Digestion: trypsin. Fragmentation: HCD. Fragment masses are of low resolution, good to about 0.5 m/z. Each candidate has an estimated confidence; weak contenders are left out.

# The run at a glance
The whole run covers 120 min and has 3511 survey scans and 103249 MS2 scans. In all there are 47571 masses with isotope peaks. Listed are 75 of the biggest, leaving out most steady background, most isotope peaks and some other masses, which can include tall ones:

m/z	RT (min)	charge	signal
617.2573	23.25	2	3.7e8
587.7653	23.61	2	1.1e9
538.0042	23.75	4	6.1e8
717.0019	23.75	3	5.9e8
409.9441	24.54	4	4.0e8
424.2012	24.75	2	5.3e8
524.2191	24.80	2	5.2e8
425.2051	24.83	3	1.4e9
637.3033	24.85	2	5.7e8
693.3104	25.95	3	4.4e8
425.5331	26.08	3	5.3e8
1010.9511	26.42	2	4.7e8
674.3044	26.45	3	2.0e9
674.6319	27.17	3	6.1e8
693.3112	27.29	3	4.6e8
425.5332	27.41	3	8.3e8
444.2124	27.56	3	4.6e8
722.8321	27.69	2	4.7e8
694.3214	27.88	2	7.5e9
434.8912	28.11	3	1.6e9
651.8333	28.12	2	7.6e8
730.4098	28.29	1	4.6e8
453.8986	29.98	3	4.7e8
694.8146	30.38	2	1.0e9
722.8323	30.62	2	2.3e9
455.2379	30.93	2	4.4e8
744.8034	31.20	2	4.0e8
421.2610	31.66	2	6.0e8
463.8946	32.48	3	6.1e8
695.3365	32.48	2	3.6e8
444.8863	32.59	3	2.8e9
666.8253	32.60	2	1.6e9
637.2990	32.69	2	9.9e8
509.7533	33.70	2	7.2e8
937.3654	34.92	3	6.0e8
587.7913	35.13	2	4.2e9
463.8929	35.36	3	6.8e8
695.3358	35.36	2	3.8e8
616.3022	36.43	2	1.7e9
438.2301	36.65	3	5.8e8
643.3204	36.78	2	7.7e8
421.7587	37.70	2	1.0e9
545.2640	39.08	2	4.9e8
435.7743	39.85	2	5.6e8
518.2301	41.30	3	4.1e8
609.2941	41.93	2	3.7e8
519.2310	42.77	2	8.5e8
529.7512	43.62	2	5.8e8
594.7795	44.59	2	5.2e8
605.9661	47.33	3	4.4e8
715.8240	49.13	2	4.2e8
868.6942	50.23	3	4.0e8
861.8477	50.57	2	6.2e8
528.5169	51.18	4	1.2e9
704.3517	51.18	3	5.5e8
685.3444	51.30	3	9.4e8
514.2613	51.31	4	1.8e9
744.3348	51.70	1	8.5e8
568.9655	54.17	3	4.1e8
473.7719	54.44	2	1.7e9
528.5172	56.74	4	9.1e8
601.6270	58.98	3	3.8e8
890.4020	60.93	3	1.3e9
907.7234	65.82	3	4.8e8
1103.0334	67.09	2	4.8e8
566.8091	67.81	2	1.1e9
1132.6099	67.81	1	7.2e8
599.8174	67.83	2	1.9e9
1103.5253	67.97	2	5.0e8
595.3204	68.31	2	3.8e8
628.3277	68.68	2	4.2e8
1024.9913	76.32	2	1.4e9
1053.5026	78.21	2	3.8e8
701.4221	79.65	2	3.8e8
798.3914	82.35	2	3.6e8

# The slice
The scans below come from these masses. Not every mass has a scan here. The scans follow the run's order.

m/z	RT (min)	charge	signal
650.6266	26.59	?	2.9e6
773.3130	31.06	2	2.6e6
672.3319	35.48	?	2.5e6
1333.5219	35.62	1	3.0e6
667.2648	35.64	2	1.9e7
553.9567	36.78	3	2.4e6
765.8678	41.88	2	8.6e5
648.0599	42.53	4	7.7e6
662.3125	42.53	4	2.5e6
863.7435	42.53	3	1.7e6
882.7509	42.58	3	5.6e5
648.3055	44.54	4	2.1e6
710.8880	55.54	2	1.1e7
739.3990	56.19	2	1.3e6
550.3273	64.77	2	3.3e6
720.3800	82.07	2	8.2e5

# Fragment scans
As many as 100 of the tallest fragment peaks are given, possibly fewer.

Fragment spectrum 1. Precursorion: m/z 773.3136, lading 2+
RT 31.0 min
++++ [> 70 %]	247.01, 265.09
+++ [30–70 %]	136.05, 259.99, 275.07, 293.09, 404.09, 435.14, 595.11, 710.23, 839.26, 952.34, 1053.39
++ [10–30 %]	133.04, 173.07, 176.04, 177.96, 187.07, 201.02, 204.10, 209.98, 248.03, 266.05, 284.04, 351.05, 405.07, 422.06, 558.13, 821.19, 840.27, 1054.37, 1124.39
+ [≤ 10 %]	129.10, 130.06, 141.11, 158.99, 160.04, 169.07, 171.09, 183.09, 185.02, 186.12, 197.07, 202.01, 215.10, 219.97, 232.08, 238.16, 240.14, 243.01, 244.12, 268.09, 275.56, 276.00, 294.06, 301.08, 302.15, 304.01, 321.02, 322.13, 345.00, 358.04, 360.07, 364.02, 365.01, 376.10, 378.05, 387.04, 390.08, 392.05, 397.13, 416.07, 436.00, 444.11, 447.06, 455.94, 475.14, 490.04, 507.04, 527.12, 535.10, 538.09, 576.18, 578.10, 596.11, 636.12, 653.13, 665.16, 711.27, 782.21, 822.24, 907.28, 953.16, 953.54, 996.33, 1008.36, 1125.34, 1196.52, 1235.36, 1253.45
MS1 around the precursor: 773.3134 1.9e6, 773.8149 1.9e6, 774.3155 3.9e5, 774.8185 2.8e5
What each peak is: 136.05 = imm Y; 186.12 = y1-H2O; 187.07 = y1-NH3; 204.10 = y1; 265.09 = a2; 275.07 = y2 or b2-H2O; 293.09 = b2; 404.09 = b3-H2O; 405.07 = b3-H2O+i; 422.06 = b3; 435.14 = y3; 436.00 = y3+i; 475.14 = b4-H2O; 576.18 = b5-H2O; 595.11 = y4; 596.11 = y4+i; 710.23 = y5; 711.27 = y5+i; 821.19 = y6-H2O; 839.26 = y6; 840.27 = y6+i; 952.34 = y7; 953.16 = y7+i; 1053.39 = y8; 1054.37 = y8+i; 1124.39 = y9; 1125.34 = y9+i
Suggested sequence: EYEATLEDC(+57.02)C(+57.02)AK(+57.02) (likely)

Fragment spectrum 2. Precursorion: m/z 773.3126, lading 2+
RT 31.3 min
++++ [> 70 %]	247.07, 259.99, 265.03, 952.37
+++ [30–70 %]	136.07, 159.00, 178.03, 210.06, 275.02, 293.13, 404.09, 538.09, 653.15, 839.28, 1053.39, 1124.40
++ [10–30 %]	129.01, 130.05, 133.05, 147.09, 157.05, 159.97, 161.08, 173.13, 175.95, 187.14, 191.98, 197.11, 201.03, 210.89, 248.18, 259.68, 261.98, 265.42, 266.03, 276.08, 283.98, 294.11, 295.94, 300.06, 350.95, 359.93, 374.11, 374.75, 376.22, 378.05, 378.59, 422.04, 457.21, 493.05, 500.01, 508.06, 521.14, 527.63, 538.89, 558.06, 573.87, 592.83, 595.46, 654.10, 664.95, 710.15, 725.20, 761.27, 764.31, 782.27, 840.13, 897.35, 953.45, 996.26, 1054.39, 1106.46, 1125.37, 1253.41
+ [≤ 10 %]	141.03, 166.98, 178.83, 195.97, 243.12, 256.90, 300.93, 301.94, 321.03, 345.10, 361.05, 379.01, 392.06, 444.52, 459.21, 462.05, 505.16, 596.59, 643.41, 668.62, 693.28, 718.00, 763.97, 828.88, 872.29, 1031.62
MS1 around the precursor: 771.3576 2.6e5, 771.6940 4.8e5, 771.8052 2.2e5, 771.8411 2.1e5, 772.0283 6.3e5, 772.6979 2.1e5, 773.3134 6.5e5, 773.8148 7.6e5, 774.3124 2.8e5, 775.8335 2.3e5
What each peak is: 129.01 = y1-H2O; 136.07 = imm Y; 147.09 = y1; 265.03 = a2; 275.02 = b2-H2O; 293.13 = b2; 378.05 = y3; 404.09 = b3-H2O; 422.04 = b3; 493.05 = b4; 521.14 = y4-NH3; 538.09 = y4; 710.15 = y5; 764.31 = precursor-H2O^2; 839.28 = y6; 840.13 = y6+i; 952.37 = y7; 953.45 = y7+i; 1053.39 = y8; 1054.39 = y8+i; 1106.46 = y9-H2O; 1124.40 = y9; 1125.37 = y9+i; 1253.41 = y10
Suggested sequence: EYEATLED(+57.02)C(+57.02)C(+57.02)AK (possible) or EYEATLE(+57.02)DC(+57.02)C(+57.02)AK (unlikely)
The doubt is over which residue is modified.

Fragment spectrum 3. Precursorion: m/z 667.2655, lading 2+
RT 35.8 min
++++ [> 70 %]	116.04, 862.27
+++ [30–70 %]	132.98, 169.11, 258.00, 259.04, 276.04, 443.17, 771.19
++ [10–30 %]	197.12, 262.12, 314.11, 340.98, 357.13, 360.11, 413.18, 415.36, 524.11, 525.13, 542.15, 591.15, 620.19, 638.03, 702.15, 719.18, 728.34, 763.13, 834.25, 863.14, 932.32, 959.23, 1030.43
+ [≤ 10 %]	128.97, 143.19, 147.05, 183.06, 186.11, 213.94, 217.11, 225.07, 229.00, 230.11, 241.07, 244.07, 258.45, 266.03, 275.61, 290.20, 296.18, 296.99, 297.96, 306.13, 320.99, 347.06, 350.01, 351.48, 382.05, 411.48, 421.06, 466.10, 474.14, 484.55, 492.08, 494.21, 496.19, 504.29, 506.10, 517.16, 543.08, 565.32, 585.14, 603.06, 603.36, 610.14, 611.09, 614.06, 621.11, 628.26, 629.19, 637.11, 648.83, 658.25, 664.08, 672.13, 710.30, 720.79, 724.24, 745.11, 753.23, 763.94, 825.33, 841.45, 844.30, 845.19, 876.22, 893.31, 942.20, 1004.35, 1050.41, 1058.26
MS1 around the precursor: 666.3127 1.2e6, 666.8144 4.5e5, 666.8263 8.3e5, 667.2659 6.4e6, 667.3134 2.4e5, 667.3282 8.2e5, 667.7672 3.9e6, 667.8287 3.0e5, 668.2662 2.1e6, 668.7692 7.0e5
What each peak is: 116.04 = y1; 169.11 = a2; 197.12 = b2; 258.00 = y2-H2O; 276.04 = y2; 357.13 = y3-H2O; 413.18 = b4; 524.11 = b5-H2O; 542.15 = b5; 658.25 = precursor-H2O^2; 702.15 = b6; 834.25 = a7; 844.30 = b7-H2O; 862.27 = b7; 863.14 = b7+i; 959.23 = b8; 1030.43 = a9; 1058.26 = b9
Suggested sequence: VPTDEC(+57.02)C(+57.02)PVC(+57.02)P (confident)

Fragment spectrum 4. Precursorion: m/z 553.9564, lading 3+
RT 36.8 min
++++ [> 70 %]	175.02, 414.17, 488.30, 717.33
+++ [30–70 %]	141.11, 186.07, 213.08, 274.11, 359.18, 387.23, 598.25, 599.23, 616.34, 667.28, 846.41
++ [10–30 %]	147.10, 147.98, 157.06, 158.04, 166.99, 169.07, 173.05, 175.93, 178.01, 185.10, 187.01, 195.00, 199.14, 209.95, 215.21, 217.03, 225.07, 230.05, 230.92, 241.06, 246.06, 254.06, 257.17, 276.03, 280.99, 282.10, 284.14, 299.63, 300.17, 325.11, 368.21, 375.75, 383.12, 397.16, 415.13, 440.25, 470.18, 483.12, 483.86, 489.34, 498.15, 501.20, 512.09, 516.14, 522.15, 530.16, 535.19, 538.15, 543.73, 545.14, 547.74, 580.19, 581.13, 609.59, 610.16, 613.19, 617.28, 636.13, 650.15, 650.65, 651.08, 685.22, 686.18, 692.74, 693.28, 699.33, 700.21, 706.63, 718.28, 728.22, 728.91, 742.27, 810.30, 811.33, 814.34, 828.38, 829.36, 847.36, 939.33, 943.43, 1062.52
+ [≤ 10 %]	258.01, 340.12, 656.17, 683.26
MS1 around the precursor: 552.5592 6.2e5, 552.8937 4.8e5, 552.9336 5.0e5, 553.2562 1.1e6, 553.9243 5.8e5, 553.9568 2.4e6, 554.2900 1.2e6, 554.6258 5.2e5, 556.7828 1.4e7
What each peak is: 157.06 = y1-H2O; 158.04 = a1 or y1-NH3; 175.02 = y1; 186.07 = b1; 274.11 = y2; 282.10 = b2-NH3; 359.18 = y6^2; 387.23 = y3; 397.16 = b3-NH3; 414.17 = b3; 415.13 = b3+i; 488.30 = y4; 489.34 = y4+i; 598.25 = b5; 616.34 = y5; 617.28 = y5+i; 667.28 = b6-H2O; 699.33 = y6-H2O; 717.33 = y6; 718.28 = y6+i; 814.34 = b7; 846.41 = y7; 847.36 = y7+i; 943.43 = b8; 1062.52 = y9
Suggested sequence: (+57.02)-KLDPSSEETQTLVR (likely)

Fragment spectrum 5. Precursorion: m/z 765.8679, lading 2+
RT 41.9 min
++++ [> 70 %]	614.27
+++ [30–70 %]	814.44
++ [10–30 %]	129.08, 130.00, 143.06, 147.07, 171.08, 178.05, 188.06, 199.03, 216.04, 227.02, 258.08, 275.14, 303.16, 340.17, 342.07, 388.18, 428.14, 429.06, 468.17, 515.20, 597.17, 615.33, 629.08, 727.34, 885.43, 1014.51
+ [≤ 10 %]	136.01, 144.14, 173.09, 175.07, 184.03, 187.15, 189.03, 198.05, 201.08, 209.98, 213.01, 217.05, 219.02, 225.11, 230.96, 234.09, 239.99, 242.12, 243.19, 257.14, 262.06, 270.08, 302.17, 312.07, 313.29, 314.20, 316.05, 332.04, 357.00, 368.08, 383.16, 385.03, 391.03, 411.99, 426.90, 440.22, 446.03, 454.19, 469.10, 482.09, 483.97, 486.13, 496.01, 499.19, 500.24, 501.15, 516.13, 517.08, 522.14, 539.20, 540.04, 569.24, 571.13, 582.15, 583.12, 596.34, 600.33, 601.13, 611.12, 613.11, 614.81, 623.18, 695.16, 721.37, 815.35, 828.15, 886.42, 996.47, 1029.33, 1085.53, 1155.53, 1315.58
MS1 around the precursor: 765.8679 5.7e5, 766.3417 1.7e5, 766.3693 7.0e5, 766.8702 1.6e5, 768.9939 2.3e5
What each peak is: 129.08 = y1-H2O; 147.07 = y1; 188.06 = a2; 198.05 = b2-H2O; 199.03 = b2-NH3; 216.04 = b2; 257.14 = y2-H2O; 258.08 = y2-NH3; 275.14 = y2; 303.16 = a3; 314.20 = b3-NH3; 388.18 = y3; 428.14 = b4-H2O; 429.06 = b4-NH3; 446.03 = b4; 517.08 = b5; 596.34 = y5-H2O; 614.27 = y5; 629.08 = b6-NH3; 727.34 = y6; 814.44 = y7; 815.35 = y7+i; 885.43 = y8; 886.42 = y8+i; 1014.51 = y9; 1085.53 = y10; 1315.58 = y12
Suggested sequence: NTDDAEASLPEIQK (confident)

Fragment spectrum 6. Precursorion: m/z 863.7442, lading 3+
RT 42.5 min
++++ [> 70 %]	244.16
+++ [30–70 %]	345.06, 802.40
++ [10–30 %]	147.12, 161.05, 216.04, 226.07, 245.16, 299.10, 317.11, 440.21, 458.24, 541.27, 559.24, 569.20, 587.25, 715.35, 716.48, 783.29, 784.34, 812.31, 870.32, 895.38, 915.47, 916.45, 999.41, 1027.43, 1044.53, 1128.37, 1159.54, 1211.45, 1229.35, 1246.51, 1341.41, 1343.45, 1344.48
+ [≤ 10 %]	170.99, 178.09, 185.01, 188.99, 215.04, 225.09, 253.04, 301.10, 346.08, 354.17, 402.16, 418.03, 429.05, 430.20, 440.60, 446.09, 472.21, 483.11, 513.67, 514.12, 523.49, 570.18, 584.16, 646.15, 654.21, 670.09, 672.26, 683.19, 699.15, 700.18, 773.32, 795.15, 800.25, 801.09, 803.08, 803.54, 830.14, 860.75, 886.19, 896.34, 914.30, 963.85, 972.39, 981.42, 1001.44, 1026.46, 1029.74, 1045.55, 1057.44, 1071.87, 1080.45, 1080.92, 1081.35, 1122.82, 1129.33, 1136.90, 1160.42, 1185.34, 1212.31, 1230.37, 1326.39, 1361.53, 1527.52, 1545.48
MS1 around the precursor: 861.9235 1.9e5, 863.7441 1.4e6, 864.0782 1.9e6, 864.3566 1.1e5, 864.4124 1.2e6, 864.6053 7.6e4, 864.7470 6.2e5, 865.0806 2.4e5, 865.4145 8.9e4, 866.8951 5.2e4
What each peak is: 147.12 = y1; 161.05 = a2; 170.99 = b2-H2O; 188.99 = b2; 226.07 = y2-H2O; 244.16 = y2; 299.10 = b3-H2O; 317.11 = b3; 345.06 = y3; 430.20 = b4; 440.21 = y4-H2O; 458.24 = y4; 569.20 = y5-H2O; 570.18 = y5-H2O+i; 587.25 = y5; 646.15 = b6; 715.35 = y6; 773.32 = b14^2; 783.29 = b7; 784.34 = b7+i; 802.40 = y7; 870.32 = b8; 915.47 = y8; 972.39 = y17^2; 981.42 = b9-H2O; 999.41 = b9; 1026.46 = y9-H2O; 1044.53 = y9; 1045.55 = y9+i; 1057.44 = b19-H2O^2; 1080.92 = y19^2; 1128.37 = b10; 1129.33 = b10+i; 1136.90 = y20^2; 1159.54 = y10; 1160.42 = y10+i; 1211.45 = b11-H2O; 1212.31 = b11-H2O+i; 1229.35 = b11; 1230.37 = b11+i; 1246.51 = y11; 1343.45 = b12; 1527.52 = b14-H2O; 1545.48 = b14
Suggested sequence: TSQLTDHSEETNSDELSKELTPK (confident)

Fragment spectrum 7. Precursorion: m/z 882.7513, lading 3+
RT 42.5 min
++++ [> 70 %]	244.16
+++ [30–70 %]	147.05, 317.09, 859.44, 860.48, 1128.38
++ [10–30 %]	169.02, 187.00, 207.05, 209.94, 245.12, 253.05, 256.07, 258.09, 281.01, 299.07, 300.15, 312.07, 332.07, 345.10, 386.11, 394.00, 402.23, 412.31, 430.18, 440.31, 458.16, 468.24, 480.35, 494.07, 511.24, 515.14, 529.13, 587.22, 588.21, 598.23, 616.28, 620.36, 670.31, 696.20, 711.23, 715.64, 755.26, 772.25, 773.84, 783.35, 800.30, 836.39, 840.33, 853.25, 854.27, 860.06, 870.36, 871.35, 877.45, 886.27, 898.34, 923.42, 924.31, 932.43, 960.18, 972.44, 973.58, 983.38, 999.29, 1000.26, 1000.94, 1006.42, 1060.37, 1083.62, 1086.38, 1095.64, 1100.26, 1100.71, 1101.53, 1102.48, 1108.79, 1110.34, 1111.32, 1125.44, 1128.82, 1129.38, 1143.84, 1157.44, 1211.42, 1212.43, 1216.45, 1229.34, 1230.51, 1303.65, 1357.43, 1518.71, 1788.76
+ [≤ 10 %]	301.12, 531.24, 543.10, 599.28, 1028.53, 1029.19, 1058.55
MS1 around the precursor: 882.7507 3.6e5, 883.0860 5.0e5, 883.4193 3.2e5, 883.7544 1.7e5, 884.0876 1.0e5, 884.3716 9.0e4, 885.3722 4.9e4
Relative to scan 6, the neutral mass is about 57.02 Da heavier. The peaks in common include scan 6's b8, b9, b10, y1, y2, y3, y4 and y5. Shifted by that mass: scan 6's y6 to 772.25, y7 to 859.44, y8 to 972.44, y9 to 1101.53, y10 to 1216.45.
What each peak is: 147.05 = y1; 244.16 = y2; 299.07 = b3-H2O; 317.09 = b3; 345.10 = y3; 430.18 = b4 or y7^2; 458.16 = y4; 531.24 = b5; 587.22 = y5; 715.64 = b13^2; 755.26 = a7 or y6-NH3; 772.25 = y6; 783.35 = b7; 853.25 = b8-NH3; 859.44 = y7; 870.36 = b8; 871.35 = b8+i; 932.43 = y16^2; 972.44 = y8; 973.58 = y8+i; 999.29 = b9; 1000.26 = b9+i; 1000.94 = y17^2; 1058.55 = y18^2; 1101.53 = y9; 1102.48 = y9+i; 1110.34 = b10-H2O; 1111.32 = b10-NH3; 1128.38 = b10; 1211.42 = b11-H2O; 1212.43 = b11-H2O+i; 1216.45 = y10; 1229.34 = b11 or y21^2; 1303.65 = y11; 1518.71 = y13
Suggested sequence: TSQLTDHSEETNSDELSK(+57.02)ELTPK (likely) or TSQLTDHSEETNSDELSKE(+57.02)LTPK (unlikely)
The doubt is over which residue is modified.

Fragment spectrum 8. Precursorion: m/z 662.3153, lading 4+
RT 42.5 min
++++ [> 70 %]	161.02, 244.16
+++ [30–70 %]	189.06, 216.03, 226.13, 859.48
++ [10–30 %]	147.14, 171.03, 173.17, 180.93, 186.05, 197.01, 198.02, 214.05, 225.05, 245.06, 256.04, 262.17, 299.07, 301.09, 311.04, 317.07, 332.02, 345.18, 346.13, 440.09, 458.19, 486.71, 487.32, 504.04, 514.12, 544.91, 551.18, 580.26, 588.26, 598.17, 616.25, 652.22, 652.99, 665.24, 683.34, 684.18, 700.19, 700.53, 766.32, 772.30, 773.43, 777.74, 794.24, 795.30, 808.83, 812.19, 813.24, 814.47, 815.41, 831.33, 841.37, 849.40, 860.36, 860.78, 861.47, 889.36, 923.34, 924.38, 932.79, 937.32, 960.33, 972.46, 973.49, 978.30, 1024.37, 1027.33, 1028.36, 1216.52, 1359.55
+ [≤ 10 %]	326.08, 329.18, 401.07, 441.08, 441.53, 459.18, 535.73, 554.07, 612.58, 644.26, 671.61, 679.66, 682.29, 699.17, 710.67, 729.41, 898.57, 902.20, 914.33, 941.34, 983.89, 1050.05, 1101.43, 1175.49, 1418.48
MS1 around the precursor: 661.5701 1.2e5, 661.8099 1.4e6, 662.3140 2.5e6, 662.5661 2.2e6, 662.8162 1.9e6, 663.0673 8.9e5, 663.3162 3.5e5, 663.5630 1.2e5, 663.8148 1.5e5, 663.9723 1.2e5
Compared with scan 6, the neutral mass is about 57.02 Da heavier. The peaks in common include that scan's b2, b3, y1, y2, y3 and y4. Moved by the same mass: that scan's y5 to 644.26, y7 to 859.48, y8 to 972.46, y10 to 1216.52.
What each peak is: 147.14 = y1; 161.02 = a2; 171.03 = b2-H2O; 189.06 = b2; 226.13 = y2-H2O; 244.16 = y2; 299.07 = b3-H2O; 317.07 = b3; 345.18 = y3; 458.19 = y4; 644.26 = y5; 652.22 = y11^2; 766.32 = b7-NH3; 859.48 = y7; 860.36 = y7+i; 889.36 = y15^2; 972.46 = y8; 1216.52 = y10
Suggested sequence: TSQLTDHSEETNSDELSKE(+57.02)LTPK (likely) or TSQLTDHSEETNSDELSK(+57.02)ELTPK (unlikely)
The doubt is over which residue is modified.

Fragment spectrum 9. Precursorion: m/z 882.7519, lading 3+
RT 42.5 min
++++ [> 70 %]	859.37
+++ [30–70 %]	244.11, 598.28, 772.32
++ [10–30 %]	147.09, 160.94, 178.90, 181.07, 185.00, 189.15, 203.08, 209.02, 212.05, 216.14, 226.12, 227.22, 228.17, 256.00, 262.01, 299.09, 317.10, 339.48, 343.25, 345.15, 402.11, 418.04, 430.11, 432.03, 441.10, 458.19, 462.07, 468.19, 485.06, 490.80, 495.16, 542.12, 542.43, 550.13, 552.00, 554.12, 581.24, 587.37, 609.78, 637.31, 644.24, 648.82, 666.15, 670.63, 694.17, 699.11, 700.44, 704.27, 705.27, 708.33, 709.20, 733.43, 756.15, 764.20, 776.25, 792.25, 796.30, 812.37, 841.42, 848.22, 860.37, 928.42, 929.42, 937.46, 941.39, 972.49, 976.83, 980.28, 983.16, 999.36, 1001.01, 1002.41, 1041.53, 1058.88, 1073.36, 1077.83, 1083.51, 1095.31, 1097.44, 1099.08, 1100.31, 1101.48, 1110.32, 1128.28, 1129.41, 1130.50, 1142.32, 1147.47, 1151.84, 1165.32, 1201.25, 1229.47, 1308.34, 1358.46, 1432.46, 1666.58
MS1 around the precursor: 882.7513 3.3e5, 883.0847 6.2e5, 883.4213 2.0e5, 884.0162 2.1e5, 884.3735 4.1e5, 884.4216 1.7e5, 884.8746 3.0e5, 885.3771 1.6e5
What each peak is: 147.09 = y1; 160.94 = a2; 189.15 = b2; 226.12 = y2-H2O; 244.11 = y2; 299.09 = b3-H2O; 317.10 = b3; 345.15 = y3; 430.11 = b4; 458.19 = y4; 644.24 = y5; 772.32 = y6; 841.42 = y7-H2O; 859.37 = y7; 860.37 = y7+i; 972.49 = y8; 999.36 = b9; 1001.01 = y17^2; 1002.41 = b18^2; 1058.88 = y18^2; 1083.51 = y9-H2O; 1101.48 = y9; 1229.47 = b11 or y21^2
Suggested sequence: TSQLTDHSEETNSDELSKE(+57.02)LTPK (possible) or TSQLTDHSEETNSDELSK(+57.02)ELTPK (unlikely)
The doubt is over which residue is modified.

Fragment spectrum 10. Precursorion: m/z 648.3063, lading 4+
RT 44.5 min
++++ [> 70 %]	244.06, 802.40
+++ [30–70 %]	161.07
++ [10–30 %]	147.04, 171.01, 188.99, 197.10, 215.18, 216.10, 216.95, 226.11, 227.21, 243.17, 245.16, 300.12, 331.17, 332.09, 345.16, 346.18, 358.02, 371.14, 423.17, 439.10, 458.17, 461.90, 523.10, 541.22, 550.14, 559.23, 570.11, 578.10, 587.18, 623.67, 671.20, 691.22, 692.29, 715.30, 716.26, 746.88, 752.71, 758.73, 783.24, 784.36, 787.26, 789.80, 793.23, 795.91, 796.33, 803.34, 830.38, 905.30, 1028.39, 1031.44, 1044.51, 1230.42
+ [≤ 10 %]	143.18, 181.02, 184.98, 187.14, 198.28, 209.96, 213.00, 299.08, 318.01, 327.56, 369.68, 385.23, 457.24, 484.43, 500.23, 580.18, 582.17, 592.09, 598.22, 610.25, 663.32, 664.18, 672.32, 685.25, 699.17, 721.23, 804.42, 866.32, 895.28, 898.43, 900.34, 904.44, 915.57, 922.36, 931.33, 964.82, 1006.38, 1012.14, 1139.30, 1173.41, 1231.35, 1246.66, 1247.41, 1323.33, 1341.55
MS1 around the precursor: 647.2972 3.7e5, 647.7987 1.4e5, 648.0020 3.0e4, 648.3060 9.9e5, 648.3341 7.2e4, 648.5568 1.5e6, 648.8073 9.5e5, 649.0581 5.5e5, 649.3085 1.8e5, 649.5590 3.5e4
Relative to scan 6, this peptide measures about 0.99 Da heavier. Recurring here: scan 6's y3, y4, y5, y6, y7, y8, y9 and y11.
What each peak is: 147.04 = y1; 161.07 = a2; 171.01 = b2-H2O; 188.99 = b2; 226.11 = y2-H2O; 244.06 = y2; 299.08 = b3-H2O; 345.16 = y3; 458.17 = y4; 500.23 = b9^2; 580.18 = y10^2; 587.18 = y5; 623.67 = y11^2; 715.30 = y6; 783.24 = b7; 796.33 = y14^2; 802.40 = y7; 803.34 = y7+i; 895.28 = b16^2 or y16-H2O^2; 898.43 = y8-NH3; 904.44 = y16^2; 915.57 = y8; 1044.51 = y9; 1246.66 = y11
Suggested sequence: TSQLTDHSEETN(+0.98)SDELSKELTPK (probable) or TSQ(+0.98)LTDHSEETNSDELSKELTPK (unlikely)
The doubt is over which residue is modified.

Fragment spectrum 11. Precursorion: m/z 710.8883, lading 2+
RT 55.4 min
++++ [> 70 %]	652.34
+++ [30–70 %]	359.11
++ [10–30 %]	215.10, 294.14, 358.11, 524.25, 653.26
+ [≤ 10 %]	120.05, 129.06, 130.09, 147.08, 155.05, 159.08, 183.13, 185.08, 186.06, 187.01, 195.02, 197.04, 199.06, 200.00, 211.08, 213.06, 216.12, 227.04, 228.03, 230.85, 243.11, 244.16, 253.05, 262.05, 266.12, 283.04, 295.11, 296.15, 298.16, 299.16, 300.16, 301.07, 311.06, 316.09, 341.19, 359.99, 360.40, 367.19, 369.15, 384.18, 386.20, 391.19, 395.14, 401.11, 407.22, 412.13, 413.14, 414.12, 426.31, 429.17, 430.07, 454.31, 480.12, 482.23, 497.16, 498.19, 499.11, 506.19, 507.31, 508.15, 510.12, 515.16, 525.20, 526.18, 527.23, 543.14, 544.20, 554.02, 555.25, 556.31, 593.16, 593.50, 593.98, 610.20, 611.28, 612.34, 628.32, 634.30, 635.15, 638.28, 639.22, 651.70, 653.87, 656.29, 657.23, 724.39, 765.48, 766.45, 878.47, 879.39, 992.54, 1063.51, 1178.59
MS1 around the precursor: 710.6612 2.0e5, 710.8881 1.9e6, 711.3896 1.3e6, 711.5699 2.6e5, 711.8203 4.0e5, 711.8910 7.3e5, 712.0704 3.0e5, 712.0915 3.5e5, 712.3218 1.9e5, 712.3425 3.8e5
What each peak is: 129.06 = y1-H2O; 147.08 = y1; 215.10 = a2; 243.11 = b2; 262.05 = y2; 341.19 = y3-H2O; 358.11 = b3; 359.11 = y3; 359.99 = y3+i; 515.16 = a5; 526.18 = b5-NH3; 527.23 = b5-NH3+i; 543.14 = b5; 544.20 = b5+i; 555.25 = y5; 556.31 = y5+i; 628.32 = a6; 634.30 = y6-H2O; 635.15 = y6-H2O+i; 639.22 = b6-NH3; 652.34 = y6; 653.26 = y6+i; 656.29 = b6; 657.23 = b6+i; 765.48 = y7; 766.45 = y7+i; 992.54 = y9; 1178.59 = y11
Suggested sequence: IEDANLIPPVPDK (possible) or LEDANLIPPVPDK (possible)
I/L variants: identical fragment masses.

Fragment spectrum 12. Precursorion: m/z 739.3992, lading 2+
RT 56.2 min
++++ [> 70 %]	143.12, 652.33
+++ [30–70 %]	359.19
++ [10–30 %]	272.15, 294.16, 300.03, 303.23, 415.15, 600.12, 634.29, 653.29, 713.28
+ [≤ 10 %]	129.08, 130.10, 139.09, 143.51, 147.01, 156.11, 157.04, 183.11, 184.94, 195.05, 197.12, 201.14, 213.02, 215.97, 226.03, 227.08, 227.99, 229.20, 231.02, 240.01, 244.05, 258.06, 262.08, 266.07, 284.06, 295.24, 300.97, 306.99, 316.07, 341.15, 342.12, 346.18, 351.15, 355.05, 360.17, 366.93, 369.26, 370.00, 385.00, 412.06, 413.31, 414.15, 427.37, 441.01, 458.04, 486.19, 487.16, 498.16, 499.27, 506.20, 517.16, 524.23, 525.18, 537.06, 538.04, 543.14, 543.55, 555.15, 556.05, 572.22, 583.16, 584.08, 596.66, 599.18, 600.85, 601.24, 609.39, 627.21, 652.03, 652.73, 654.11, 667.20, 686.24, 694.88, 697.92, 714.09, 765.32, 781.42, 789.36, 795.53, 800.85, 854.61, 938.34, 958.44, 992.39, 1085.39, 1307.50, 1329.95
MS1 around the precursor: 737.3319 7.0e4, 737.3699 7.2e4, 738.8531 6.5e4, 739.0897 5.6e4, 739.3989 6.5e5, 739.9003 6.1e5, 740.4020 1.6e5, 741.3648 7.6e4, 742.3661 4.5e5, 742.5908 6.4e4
What each peak is: 129.08 = y1-H2O; 143.12 = a1; 147.01 = y1; 244.05 = y2-H2O; 262.08 = y2; 272.15 = a2; 300.03 = b2; 341.15 = y3-H2O; 359.19 = y3; 360.17 = y3+i; 415.15 = b3; 486.19 = b4; 487.16 = b4+i; 555.15 = y5; 556.05 = y5+i; 572.22 = a5; 583.16 = b5-NH3; 600.12 = b5; 634.29 = y6-H2O; 652.33 = y6; 713.28 = b6; 714.09 = b6+i; 765.32 = y7
Suggested sequence: (+57.02)-IEDANLIPPVPDK (possible) or (+57.02)-LEDANLIPPVPDK (possible)
I/L variants: identical fragment masses.

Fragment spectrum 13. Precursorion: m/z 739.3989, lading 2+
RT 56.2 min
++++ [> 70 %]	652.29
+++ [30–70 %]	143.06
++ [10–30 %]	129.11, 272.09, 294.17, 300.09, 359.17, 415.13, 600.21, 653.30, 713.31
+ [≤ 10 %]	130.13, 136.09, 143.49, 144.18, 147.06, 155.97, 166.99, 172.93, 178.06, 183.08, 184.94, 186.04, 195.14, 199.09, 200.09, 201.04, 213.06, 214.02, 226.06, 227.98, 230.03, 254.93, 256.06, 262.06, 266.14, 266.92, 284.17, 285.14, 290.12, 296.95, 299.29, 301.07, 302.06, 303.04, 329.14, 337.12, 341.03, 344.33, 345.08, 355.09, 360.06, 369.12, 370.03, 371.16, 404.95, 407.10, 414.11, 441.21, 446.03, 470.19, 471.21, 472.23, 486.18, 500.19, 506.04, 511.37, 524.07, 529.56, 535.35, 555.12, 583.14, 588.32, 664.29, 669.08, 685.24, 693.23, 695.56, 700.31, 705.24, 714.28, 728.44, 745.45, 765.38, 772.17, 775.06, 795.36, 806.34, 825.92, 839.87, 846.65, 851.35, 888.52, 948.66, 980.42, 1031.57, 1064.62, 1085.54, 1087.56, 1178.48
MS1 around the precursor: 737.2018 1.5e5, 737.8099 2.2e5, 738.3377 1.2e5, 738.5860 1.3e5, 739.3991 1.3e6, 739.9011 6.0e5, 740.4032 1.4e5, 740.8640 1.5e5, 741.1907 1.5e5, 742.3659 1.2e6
What each peak is: 129.11 = y1-H2O; 143.06 = a1; 147.06 = y1; 262.06 = y2; 272.09 = a2; 300.09 = b2; 359.17 = y3; 360.06 = y3+i; 415.13 = b3; 441.21 = y4-NH3; 486.18 = b4; 555.12 = y5; 583.14 = b5-NH3; 600.21 = b5; 652.29 = y6; 653.30 = y6+i; 713.31 = b6; 714.28 = b6+i; 765.38 = y7
Suggested sequence: (+57.02)-IEDANLIPPVPDK (unlikely) or (+57.02)-LEDANLIPPVPDK (unlikely)
I/L variants: identical fragment masses.

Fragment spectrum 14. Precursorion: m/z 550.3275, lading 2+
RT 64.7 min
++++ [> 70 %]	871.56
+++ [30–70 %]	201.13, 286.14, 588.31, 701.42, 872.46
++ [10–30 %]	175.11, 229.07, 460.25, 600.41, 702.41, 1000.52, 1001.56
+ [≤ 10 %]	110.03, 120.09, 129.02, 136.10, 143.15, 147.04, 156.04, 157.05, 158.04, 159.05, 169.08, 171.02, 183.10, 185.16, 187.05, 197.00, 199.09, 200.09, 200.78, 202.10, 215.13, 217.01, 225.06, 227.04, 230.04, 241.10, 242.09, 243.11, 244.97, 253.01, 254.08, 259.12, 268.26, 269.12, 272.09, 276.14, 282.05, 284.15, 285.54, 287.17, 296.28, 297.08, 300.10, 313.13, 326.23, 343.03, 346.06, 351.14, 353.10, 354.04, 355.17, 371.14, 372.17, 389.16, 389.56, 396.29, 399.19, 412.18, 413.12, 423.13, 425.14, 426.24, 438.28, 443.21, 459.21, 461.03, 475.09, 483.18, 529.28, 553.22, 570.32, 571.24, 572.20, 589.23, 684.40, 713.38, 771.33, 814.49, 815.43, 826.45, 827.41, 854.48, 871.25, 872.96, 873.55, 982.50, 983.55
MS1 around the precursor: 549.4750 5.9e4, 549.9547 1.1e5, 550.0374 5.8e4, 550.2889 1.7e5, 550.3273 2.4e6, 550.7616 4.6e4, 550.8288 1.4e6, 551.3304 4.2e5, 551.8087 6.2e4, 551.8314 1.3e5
What each peak is: 157.05 = y1-H2O; 175.11 = y1; 201.13 = a2; 229.07 = b2; 259.12 = y2-NH3; 276.14 = y2; 286.14 = b3; 371.14 = a4 or y3-H2O; 389.16 = y3; 399.19 = b4; 443.21 = y4-NH3; 460.25 = y4; 570.32 = y5-H2O; 571.24 = y5-NH3; 572.20 = y5-NH3+i; 588.31 = y5; 589.23 = y5+i; 684.40 = y6-NH3; 701.42 = y6; 702.41 = y6+i; 814.49 = y7; 815.43 = y7+i; 854.48 = y8-NH3; 871.56 = y8; 872.46 = y8+i; 982.50 = y9-H2O; 1000.52 = y9; 1001.56 = y9+i
Suggested sequence: VEGLLQALTR (confident)

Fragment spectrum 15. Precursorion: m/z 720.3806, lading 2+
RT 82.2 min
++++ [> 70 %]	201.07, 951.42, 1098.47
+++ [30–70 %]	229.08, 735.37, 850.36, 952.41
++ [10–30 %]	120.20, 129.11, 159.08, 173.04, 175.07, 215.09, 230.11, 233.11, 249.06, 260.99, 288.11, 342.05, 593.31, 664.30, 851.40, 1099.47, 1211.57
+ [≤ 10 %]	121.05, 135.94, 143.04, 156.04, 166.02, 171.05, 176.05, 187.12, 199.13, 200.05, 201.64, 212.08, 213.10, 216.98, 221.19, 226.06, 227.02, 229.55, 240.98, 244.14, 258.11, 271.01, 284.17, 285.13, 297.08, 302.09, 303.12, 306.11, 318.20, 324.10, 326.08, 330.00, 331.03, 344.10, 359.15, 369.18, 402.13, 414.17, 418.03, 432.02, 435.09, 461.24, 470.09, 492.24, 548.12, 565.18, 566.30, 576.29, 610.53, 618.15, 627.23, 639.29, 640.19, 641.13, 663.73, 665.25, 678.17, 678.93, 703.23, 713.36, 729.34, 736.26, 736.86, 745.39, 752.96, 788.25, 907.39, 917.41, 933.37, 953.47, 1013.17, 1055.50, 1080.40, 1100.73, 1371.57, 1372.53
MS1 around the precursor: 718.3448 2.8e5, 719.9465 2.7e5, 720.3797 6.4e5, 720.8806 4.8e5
What each peak is: 120.20 = imm F; 175.07 = y1; 201.07 = a2; 229.08 = b2; 288.11 = y2; 324.10 = b3-H2O; 342.05 = b3; 461.24 = a4; 492.24 = y4; 576.29 = y5-NH3; 593.31 = y5; 664.30 = y6; 665.25 = y6+i; 735.37 = y7; 736.26 = y7+i; 850.36 = y8; 851.40 = y8+i; 933.37 = y9-H2O; 951.42 = y9; 952.41 = y9+i; 1080.40 = y10-H2O; 1098.47 = y10; 1099.47 = y10+i; 1211.57 = y11
Suggested sequence: DLLFTDAATGFLR (confident)

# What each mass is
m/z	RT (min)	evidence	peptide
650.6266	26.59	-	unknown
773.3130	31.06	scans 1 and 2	EYEATLEDC(+57.02)C(+57.02)AK(+57.02) (uncertain)
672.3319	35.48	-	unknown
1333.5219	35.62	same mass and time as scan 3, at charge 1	VPTDEC(+57.02)C(+57.02)PVC(+57.02)P
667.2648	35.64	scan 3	VPTDEC(+57.02)C(+57.02)PVC(+57.02)P
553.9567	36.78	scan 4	(+57.02)-KLDPSSEETQTLVR (uncertain)
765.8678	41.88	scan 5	NTDDAEASLPEIQK
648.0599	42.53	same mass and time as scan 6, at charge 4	TSQLTDHSEETNSDELSKELTPK
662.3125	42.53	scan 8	TSQLTDHSEETNSDELSKE(+57.02)LTPK (uncertain)
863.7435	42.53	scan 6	TSQLTDHSEETNSDELSKELTPK
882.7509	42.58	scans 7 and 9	TSQLTDHSEETNSDELSK(+57.02)ELTPK (uncertain)
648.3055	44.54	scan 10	TSQLTDHSEETN(+0.98)SDELSKELTPK (site uncertain)
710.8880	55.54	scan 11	IEDANLIPPVPDK (I or L uncertain)
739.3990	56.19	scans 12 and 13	(+57.02)-IEDANLIPPVPDK (I or L uncertain)
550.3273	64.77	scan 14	VEGLLQALTR
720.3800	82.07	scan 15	DLLFTDAATGFLR